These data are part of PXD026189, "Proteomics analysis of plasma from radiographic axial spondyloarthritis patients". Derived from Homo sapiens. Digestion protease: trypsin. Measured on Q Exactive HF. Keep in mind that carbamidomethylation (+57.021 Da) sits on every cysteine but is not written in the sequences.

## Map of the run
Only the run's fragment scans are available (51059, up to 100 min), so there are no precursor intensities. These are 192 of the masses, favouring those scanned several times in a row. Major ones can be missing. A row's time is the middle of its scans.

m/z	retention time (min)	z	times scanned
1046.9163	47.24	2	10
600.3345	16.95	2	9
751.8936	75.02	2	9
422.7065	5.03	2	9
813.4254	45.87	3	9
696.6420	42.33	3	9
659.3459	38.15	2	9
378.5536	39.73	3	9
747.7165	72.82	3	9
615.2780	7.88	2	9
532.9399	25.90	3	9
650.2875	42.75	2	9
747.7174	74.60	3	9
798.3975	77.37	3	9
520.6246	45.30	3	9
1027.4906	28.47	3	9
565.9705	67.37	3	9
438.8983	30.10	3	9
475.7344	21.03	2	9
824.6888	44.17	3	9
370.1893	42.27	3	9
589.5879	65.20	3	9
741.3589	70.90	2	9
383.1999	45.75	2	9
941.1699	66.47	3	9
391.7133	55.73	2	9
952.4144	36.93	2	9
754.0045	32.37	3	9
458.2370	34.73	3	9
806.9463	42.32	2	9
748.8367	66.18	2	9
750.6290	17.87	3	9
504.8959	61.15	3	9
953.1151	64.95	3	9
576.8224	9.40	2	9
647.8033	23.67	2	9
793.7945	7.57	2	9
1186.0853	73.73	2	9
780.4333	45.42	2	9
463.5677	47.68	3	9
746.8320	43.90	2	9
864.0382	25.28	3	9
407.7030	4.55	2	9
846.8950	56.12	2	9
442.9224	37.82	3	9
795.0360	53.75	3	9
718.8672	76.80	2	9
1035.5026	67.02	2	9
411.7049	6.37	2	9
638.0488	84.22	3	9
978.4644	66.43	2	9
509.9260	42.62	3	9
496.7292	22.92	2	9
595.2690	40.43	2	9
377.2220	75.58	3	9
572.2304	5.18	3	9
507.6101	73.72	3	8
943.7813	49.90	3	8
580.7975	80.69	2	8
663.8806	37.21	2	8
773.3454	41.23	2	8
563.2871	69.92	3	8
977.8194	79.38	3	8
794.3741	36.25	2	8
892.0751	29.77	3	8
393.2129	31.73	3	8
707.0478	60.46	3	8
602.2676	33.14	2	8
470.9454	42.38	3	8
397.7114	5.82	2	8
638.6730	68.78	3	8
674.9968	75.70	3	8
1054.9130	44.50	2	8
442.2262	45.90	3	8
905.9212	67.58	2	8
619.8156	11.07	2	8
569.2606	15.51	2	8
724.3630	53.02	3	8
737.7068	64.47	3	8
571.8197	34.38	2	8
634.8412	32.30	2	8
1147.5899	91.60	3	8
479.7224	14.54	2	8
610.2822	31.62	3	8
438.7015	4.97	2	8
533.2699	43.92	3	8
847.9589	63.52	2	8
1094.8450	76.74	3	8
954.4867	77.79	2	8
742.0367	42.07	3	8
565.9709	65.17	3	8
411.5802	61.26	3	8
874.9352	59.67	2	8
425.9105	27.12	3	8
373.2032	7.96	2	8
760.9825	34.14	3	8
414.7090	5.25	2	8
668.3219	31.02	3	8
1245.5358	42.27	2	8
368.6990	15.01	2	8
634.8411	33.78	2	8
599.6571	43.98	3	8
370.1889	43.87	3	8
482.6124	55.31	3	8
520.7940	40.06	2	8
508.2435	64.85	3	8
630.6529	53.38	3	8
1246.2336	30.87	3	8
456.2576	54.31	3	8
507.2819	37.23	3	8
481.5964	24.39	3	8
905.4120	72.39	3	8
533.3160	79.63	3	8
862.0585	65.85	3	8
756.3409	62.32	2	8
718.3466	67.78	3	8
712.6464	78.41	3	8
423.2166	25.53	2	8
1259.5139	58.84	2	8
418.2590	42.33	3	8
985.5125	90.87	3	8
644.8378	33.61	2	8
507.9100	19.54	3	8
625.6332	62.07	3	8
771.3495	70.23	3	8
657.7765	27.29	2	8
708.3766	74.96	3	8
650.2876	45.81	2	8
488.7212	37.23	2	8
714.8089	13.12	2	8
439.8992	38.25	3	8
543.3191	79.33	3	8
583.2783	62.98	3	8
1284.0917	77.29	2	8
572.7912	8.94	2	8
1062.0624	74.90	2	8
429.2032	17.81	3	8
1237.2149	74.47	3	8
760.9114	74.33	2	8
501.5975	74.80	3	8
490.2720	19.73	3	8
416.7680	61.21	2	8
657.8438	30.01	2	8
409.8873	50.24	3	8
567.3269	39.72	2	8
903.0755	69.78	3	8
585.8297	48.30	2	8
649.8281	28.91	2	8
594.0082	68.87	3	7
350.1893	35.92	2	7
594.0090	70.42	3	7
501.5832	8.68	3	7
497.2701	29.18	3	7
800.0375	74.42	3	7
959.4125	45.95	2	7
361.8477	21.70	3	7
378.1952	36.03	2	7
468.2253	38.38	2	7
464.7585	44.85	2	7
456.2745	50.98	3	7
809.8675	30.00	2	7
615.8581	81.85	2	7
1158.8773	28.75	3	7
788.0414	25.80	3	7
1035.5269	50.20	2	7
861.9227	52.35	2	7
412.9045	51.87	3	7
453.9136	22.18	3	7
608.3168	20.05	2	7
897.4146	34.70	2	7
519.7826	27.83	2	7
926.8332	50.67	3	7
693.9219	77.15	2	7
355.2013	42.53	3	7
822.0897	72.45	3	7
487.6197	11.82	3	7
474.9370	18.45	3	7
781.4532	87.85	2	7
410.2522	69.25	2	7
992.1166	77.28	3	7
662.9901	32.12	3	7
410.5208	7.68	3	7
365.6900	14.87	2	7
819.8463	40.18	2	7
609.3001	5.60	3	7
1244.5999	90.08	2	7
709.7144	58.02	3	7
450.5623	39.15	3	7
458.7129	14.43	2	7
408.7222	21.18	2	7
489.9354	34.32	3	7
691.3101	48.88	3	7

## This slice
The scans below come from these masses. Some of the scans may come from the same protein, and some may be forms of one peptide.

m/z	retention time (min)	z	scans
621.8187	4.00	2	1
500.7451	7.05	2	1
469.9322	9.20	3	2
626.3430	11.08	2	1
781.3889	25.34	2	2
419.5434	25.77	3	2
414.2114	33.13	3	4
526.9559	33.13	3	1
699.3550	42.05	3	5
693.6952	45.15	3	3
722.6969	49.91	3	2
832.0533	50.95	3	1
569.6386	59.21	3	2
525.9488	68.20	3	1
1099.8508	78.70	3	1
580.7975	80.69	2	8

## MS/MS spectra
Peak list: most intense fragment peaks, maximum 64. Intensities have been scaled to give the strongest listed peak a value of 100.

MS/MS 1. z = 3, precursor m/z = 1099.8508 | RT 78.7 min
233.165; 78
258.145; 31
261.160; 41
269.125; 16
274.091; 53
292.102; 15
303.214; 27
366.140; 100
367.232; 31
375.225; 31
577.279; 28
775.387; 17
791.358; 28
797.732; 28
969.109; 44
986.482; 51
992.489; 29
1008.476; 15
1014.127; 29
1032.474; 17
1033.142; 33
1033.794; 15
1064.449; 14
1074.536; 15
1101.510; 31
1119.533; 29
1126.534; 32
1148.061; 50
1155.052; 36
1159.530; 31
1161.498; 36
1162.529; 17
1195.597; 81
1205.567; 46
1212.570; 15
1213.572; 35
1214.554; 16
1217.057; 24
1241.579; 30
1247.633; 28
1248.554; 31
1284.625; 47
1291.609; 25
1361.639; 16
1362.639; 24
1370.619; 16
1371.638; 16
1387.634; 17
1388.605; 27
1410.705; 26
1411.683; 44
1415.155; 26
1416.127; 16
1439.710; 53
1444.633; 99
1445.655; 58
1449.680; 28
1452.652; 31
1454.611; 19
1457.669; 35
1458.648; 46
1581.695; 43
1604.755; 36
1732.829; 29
Best match: none found

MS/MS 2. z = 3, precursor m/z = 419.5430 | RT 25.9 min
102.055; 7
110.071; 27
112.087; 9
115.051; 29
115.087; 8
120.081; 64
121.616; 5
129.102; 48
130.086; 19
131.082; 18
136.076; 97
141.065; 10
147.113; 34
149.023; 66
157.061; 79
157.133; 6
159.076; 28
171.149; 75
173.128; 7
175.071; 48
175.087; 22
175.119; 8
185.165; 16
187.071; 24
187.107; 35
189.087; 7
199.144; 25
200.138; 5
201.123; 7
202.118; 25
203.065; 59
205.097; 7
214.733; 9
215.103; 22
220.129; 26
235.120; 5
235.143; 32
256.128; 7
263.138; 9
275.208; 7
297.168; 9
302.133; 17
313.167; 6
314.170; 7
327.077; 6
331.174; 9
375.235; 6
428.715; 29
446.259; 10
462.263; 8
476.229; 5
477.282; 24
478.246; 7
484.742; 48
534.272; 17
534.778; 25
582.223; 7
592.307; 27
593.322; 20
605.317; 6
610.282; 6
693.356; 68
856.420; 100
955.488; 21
Best match: SDVVYTDW[Oxidation]KK (confidence 90%)
Source protein: Alpha-1-acid glycoprotein 1 (ORM1, P02763)
Peaks accounted for: y(1) (147.113); y(2) (275.208); y(3) (477.282); y(4) (592.307); y(5) (693.356); y(6) (856.420); y(6)++ (428.715); y(7) (955.488); y(7)++ (478.246); b(2) (203.065); b(3) (302.133); y(1)-H2O (129.102); y(1)-NH3 (130.086); a(2) (175.071); internal-DVV (314.170); internal-YTDW[Oxidation] (582.223); immonium Y (136.076)

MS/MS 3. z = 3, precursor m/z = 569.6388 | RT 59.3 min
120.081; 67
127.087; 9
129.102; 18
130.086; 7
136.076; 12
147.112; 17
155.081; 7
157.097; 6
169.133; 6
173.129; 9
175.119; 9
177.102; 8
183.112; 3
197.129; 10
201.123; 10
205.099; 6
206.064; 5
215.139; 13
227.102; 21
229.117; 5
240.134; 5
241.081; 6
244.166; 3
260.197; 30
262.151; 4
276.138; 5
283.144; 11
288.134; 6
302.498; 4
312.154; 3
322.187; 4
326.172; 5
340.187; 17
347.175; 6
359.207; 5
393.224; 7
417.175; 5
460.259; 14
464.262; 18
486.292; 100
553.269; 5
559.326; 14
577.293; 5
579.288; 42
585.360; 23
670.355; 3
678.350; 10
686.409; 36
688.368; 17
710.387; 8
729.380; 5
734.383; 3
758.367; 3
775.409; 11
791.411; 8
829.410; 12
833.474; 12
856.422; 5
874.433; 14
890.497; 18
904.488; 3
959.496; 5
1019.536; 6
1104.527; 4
Best match: SFAPALTEGRGKGLM[Oxidation]R (confidence 90%)
Source protein: Dynein heavy chain domain-containing protein 1 (DNHD1, Q96M86)
Peaks accounted for: y(1) (175.119); y(7) (833.474); y(8) (890.497); y(9) (1019.536); b(7) (688.368); b(9) (874.433); b(3)-H2O (288.134); b(7)-H2O (670.355); b(9)-H2O (856.422); internal-APA (240.134); immonium F (120.081)

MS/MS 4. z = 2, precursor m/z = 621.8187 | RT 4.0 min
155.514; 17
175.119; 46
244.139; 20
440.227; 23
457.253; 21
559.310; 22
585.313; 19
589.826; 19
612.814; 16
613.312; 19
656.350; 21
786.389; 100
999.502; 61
Best match: SRGASQAGAPQGR (confidence 90%)
Source protein: Gelsolin (GSN, P06396)
Peaks accounted for: y(1) (175.119); y(4) (457.253); y(6) (585.313); y(7) (656.350); y(11) (999.502); b(2) (244.139); b(9) (786.389); y(4)-NH3 (440.227); p-H2O++ (612.814); p-NH3++ (613.312)

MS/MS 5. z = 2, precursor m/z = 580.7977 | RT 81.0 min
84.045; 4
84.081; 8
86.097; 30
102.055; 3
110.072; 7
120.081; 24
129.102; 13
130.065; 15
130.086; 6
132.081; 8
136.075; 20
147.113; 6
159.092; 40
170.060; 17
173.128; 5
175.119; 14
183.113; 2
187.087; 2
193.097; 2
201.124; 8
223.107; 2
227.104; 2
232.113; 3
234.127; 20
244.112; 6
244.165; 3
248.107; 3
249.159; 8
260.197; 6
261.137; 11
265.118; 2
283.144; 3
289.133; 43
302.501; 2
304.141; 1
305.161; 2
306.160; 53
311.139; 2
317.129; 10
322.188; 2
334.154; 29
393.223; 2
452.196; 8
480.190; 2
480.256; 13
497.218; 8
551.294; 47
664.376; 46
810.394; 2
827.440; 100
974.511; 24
Best match: WFYIASAFR (confidence 99%)
Source protein: Alpha-1-acid glycoprotein 1 (ORM1, P02763) (or a close relative)
Peaks accounted for: y(1) (175.119); y(2) (322.188); y(3) (393.223); y(4) (480.256); y(5) (551.294); y(6) (664.376); y(7) (827.440); y(8) (974.511); b(2) (334.154); b(3) (497.218); y(2)-NH3 (305.161); a(2) (306.160); internal-FY-CO (283.144); internal-FY (311.139); immonium L/I (86.097); immonium F (120.081); immonium Y (136.075); immonium W (159.092)

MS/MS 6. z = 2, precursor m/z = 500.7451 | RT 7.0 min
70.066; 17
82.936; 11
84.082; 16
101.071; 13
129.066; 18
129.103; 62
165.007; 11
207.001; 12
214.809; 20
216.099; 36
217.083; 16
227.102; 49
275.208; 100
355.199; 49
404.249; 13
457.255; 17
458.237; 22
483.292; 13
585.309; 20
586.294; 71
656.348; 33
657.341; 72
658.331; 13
Best match: GASQAGAPQ[Deamidated]GR (confidence 90%)
Source protein: Gelsolin (GSN, P06396)
Peaks accounted for: y(4) (458.237); y(6) (586.294); b(2) (129.066); b(3) (216.099); a(2) (101.071); immonium P (70.066)

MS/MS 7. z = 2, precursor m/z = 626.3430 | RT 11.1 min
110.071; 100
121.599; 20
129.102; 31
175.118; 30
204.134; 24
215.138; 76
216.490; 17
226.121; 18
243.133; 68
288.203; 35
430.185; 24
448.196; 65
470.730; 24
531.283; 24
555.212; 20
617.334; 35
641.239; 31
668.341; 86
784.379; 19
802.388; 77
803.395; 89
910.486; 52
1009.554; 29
Best match: EIVNKHNELR (confidence 99%)
Source protein: Cysteine-rich secretory protein 3 (CRISP3, P54108) (or a close relative)
Peaks accounted for: y(1) (175.118); y(2) (288.203); y(4) (531.283); y(5) (668.341); y(7) (910.486); y(8) (1009.554); b(2) (243.133); a(2) (215.138); p-H2O++ (617.334); immonium H (110.071)

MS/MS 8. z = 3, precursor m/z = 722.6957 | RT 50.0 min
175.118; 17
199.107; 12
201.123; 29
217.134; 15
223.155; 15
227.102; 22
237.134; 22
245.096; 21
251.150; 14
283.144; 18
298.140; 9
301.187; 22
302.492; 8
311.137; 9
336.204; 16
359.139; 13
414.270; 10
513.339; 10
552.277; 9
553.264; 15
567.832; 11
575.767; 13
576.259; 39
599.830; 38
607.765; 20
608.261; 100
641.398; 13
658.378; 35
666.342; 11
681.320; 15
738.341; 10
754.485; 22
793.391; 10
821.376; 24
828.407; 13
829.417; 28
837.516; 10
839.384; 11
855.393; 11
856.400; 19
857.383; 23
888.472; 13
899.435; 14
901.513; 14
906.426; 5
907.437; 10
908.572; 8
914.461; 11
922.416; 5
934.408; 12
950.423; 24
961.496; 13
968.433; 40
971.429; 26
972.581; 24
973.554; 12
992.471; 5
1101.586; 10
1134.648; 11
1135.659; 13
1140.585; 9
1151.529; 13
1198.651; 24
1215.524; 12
Best match: VHVSEEGTEPEAM[Oxidation]LQVLGPK (confidence 99%)
Source protein: Gelsolin (GSN, P06396)
Peaks accounted for: y(3) (301.187); y(4) (414.270); y(5) (513.339); y(6) (641.398); y(7) (754.485); y(8) (901.513); y(10) (1101.586); y(11) (1198.651); y(11)++ (599.830); b(2) (237.134); b(3) (336.204); b(5) (552.277); b(6) (681.320); b(7) (738.341); b(8) (839.384); b(9) (968.433); y(8)-CH4SO (837.516); y(11)-CH4SO (1134.648); y(11)-CH4SO++ (567.832); y(17)-NH3++ (907.437); b(8)-H2O (821.376); b(9)-H2O (950.423); internal-PEA (298.140); y(11)-CH4SO iso1 (1135.659)

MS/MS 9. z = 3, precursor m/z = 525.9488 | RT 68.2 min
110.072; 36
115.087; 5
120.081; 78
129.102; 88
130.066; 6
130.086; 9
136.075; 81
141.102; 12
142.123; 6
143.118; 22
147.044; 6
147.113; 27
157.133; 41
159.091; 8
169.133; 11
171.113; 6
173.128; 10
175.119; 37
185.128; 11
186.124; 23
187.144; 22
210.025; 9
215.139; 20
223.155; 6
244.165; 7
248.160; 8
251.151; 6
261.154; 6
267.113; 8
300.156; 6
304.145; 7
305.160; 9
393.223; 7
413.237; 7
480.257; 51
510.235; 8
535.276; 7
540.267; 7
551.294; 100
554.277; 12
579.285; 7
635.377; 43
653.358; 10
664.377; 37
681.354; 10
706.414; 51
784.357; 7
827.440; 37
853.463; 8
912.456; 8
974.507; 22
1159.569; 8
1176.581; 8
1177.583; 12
Against scan 5, the neutral mass is about 415.24 Da heavier. The peaks in common include scan 5's y(1), y(3), y(4), y(5), y(6), y(7) and y(8). Shifted by that mass: that scan's b(3) to 912.456 (b(7) here).
Best match: ITGKW[Oxidation]FYIASAFR (confidence 90%)
Source protein: Alpha-1-acid glycoprotein 1 (ORM1, P02763) (or a close relative)
Peaks accounted for: y(1) (175.119); y(3) (393.223); y(4) (480.257); y(5) (551.294); y(6) (664.377); y(7) (827.440); y(8) (974.507); y(9) (1176.581); y(11)++ (681.354); b(2) (215.139); b(7) (912.456); y(2)-NH3 (305.160); a(2) (187.144); a(3) (244.165); internal-IA-CO (157.133); internal-IA (185.128); internal-GK (186.124); immonium F (120.081); immonium Y (136.075); immonium W (159.091)

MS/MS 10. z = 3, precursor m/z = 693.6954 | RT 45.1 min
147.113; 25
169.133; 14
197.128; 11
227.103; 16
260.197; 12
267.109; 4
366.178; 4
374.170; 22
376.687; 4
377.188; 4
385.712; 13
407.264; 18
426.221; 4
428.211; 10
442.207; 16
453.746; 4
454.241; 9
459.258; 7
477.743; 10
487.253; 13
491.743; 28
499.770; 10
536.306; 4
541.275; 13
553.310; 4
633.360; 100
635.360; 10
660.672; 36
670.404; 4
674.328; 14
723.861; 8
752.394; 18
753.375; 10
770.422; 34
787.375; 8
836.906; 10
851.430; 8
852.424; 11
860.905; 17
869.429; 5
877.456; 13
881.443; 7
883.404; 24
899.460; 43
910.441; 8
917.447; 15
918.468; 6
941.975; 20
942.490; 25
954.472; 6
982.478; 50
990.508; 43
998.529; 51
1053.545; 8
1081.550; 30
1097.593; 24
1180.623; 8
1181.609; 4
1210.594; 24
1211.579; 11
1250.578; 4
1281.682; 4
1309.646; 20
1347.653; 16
Best match: VPEARPNSMVVEHPEFLK (confidence 99%)
Source protein: Gelsolin (GSN, P06396)
Peaks accounted for: y(1) (147.113); y(2) (260.197); y(3) (407.264); y(4) (536.306); y(5) (633.360); y(6) (770.422); y(6)++ (385.712); y(7) (899.460); y(8) (998.529); y(8)++ (499.770); y(9) (1097.593); y(15)++ (877.456); y(16)++ (941.975); y(17)++ (990.508); y(17)+++ (660.672); b(2) (197.128); b(5) (553.310); b(8) (851.430); b(8)++ (426.221); b(9) (982.478); b(9)++ (491.743); b(10) (1081.550); b(10)++ (541.275); b(11) (1180.623); b(12) (1309.646); b(13)++ (723.861); b(15)++ (836.906); b(16)++ (910.441); y(7)-H2O (881.443); a(2) (169.133); a(10) (1053.545); internal-PE (227.103); internal-EH (267.109); internal-VEH (366.178); internal-PEF (374.170); internal-PEAR (454.241); internal-PEFL (487.253)

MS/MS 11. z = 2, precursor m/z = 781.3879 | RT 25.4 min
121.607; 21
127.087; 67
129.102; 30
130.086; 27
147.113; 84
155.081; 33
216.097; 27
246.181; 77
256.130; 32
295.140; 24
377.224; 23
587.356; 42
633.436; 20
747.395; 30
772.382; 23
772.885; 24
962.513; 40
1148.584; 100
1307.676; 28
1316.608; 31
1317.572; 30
Best match: GPTGTGESKCPLMVK (confidence 99%)
Source protein: Transthyretin (TTR, P02766)
Peaks accounted for: y(1) (147.113); y(2) (246.181); y(3) (377.224); y(5) (587.356); y(6) (747.395); y(8) (962.513); y(10) (1148.584); b(2) (155.081); b(3) (256.130); b(13) (1316.608); y(1)-H2O (129.102); y(1)-NH3 (130.086); b(4)-H2O (295.140); a(2) (127.087); p-H2O++ (772.382); p-NH3++ (772.885); internal-GTG (216.097)

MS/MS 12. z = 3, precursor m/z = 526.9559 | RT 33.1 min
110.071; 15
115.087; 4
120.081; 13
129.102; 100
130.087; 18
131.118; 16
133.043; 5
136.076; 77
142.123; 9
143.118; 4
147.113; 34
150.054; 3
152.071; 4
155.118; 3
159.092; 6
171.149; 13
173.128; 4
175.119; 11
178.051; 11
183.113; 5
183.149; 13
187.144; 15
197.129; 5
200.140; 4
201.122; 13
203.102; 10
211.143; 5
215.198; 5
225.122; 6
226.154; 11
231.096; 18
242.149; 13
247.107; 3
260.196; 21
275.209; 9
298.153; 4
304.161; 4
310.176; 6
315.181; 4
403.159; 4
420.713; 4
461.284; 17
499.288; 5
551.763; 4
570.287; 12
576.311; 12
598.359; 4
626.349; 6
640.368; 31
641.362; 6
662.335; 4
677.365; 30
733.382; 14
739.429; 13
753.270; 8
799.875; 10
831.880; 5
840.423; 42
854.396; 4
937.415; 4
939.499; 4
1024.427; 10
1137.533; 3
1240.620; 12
Best match: IPKSDVVYTDWKK (confidence 99%)
Source protein: Alpha-1-acid glycoprotein 1 (ORM1, P02763)
Peaks accounted for: y(1) (147.113); y(2) (275.209); y(3) (461.284); y(4) (576.311); y(5) (677.365); y(6) (840.423); y(6)++ (420.713); y(7) (939.499); y(10) (1240.620); y(12)++ (733.382); b(2) (211.143); b(6) (640.368); b(7) (739.429); y(1)-H2O (129.102); y(1)-NH3 (130.087); a(2) (183.149); internal-PK (226.154); internal-WK (315.181); internal-TDW (403.159); internal-PKSDVV (626.349); immonium Y (136.076); immonium W (159.092)

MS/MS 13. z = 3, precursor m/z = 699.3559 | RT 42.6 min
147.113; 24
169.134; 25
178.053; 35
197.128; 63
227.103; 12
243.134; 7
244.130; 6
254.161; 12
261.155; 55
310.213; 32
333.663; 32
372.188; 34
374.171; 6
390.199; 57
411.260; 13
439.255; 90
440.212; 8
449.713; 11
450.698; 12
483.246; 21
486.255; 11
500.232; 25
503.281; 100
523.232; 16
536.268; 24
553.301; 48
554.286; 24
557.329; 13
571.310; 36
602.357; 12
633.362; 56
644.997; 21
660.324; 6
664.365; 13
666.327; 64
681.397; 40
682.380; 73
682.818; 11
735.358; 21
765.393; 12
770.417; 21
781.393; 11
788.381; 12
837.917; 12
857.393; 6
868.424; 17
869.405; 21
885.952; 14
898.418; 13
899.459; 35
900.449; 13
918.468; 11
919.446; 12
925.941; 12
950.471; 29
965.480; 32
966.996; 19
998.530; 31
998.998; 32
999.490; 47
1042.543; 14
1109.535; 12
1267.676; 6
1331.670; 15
Against scan 10, this peptide measures about 16.98 Da heavier. The peaks in common include scan 10's b(2), b(5), y(1), y(5), y(6), y(7) and y(8). Moved by the same mass, divided by the ion's charge: that scan's b(9)++ to 500.232, y(15)++ to 885.952, y(16)++ to 950.471, y(17)++ to 998.998.
Best match: VPEARPN[Deamidated]SM[Oxidation]VVEHPEFLK (confidence 90%)
Source protein: Gelsolin (GSN, P06396)
Peaks accounted for: y(1) (147.113); y(5) (633.362); y(6) (770.417); y(7) (899.459); y(8) (998.530); y(11) (1331.670); y(11)++ (666.327); y(15)++ (885.952); y(16)++ (950.471); y(17)++ (998.998); b(2) (197.128); b(5) (553.301); b(7) (765.393); b(9)++ (500.232); y(11)-CH4SO (1267.676); y(16)-CH4SO++ (918.468); y(17)-CH4SO++ (966.996); a(2) (169.134); internal-PEF (374.171)

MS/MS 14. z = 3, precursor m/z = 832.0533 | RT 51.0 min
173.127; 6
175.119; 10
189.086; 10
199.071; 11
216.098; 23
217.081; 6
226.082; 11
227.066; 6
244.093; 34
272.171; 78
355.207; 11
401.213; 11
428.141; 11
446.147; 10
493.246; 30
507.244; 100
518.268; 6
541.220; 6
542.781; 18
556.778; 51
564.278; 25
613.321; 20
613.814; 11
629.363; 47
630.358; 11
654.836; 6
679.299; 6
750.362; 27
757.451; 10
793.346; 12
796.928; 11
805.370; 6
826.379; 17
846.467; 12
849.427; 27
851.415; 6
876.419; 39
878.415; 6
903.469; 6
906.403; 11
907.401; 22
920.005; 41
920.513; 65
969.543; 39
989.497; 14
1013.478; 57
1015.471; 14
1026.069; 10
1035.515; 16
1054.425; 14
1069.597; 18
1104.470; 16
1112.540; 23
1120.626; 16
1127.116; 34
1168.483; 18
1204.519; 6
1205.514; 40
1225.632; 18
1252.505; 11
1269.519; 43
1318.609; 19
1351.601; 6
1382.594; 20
Best match: DQTIRFDHVITNM[Oxidation]NNN[Deamidated]YEPR (confidence 95%) / DQTIRFDHVITNM[Oxidation]NN[Deamidated]NYEPR (confidence 5%)
The peaks do not settle the modification site.
Source protein: Complement C1q subcomponent subunit B (C1QB, P02746)
Peaks accounted for, assuming the first: y(1) (175.119); y(2) (272.171); y(3) (401.213); y(4) (564.278); y(5) (679.299); y(6) (793.346); y(8) (1054.425); y(10) (1269.519); y(11) (1382.594); b(2) (244.093); b(7) (876.419); b(8) (1013.478); b(8)++ (507.244); b(9) (1112.540); b(9)++ (556.778); b(10) (1225.632); b(10)++ (613.321); y(9)-CH4SO (1104.470); y(10)-CH4SO (1205.514); y(11)-CH4SO (1318.609); b(2)-H2O (226.082); b(2)-NH3 (227.066); b(11)-H2O++ (654.836); a(2) (216.098); p-NH3+++ (826.379)

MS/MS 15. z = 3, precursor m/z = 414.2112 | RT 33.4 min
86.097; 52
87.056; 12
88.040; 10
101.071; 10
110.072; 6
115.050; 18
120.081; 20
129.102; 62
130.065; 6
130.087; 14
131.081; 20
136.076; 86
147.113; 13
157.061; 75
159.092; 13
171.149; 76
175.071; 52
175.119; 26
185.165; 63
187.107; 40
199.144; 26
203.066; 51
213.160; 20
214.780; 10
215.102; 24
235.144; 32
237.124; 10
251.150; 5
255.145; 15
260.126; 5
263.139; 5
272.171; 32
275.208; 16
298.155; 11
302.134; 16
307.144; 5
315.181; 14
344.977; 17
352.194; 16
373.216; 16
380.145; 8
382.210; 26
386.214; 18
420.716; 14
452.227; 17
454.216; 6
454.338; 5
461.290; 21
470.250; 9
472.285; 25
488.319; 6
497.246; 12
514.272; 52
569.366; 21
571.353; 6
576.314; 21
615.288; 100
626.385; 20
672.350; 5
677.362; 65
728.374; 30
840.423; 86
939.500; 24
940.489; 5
Against scan 2, the neutral mass is about 16.00 Da lighter. Recurring here: that scan's b(2), b(3), y(1) and y(2). Moved by the same mass, divided by the ion's charge: that scan's y(3) to 461.290, y(4) to 576.314, y(5) to 677.362, y(6) to 840.423, y(6)++ to 420.716.
Best match: SDVVYTDWKK (confidence 99%)
Source protein: Alpha-1-acid glycoprotein 1 (ORM1, P02763)
Peaks accounted for: y(1) (147.113); y(2) (275.208); y(3) (461.290); y(4) (576.314); y(5) (677.362); y(6) (840.423); y(6)++ (420.716); y(7) (939.500); y(7)++ (470.250); b(2) (203.066); b(3) (302.134); y(1)-H2O (129.102); y(1)-NH3 (130.087); a(2) (175.071); internal-YTD (380.145); immonium D (88.040); immonium Y (136.076); immonium W (159.092)

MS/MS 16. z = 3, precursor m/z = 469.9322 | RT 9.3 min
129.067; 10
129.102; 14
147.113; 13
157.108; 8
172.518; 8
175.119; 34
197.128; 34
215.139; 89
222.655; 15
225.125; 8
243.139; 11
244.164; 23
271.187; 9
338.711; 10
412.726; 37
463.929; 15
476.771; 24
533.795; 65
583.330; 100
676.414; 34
Best match: EIVNKHNELRR (confidence 99%)
Source protein: Cysteine-rich secretory protein 3 (CRISP3, P54108)
Peaks accounted for: y(1) (175.119); y(3)++ (222.655); y(6)++ (412.726); y(7)++ (476.771); y(8)++ (533.795); y(9)++ (583.330); y(1)-H2O (157.108); b(2)-H2O (225.125); a(2) (215.139); p-H2O+++ (463.929)

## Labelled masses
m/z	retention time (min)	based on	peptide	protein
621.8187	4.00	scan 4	SRGASQAGAPQGR	GSN
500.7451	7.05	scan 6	GASQAGAPQ[Deamidated]GR	GSN
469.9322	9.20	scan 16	EIVNKHNELRR	CRISP3
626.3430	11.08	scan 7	EIVNKHNELR	CRISP3 (or a close relative)
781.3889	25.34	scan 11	GPTGTGESKCPLMVK	TTR
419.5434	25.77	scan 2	SDVVYTDW[Oxidation]KK	ORM1
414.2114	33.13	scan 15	SDVVYTDWKK	ORM1
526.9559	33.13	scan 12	IPKSDVVYTDWKK	ORM1
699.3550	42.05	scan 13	VPEARPN[Deamidated]SM[Oxidation]VVEHPEFLK	GSN
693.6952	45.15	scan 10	VPEARPNSMVVEHPEFLK	GSN
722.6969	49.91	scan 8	VHVSEEGTEPEAM[Oxidation]LQVLGPK	GSN
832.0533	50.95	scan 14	DQTIRFDHVITNM[Oxidation]NNN[Deamidated]YEPR (site uncertain)	C1QB
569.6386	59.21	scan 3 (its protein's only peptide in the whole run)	SFAPALTEGRGKGLM[Oxidation]R	DNHD1 (rests on one peptide)
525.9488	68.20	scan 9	ITGKW[Oxidation]FYIASAFR	ORM1 (or a close relative)
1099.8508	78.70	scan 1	not assigned	-
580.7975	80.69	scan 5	WFYIASAFR	ORM1 (or a close relative)

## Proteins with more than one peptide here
- Scans 2, 5, 9, 12 and 15: 4 peptides of Alpha-1-acid glycoprotein 1 (ORM1, P02763). These scans cover residues 39-51 and 168-180 of its 201 residues. 2 of the peptides could also come from a close relative.
- Scans 4, 6, 8, 10 and 13: 4 peptides of Gelsolin (GSN, P06396). These scans cover residues 31-61 and 258-277 of its 782 residues.
- Scans 7 and 16: 2 peptides of Cysteine-rich secretory protein 3 (CRISP3, P54108). These scans cover residues 41-51 of its 245 residues. 1 of the peptides could also come from a close relative.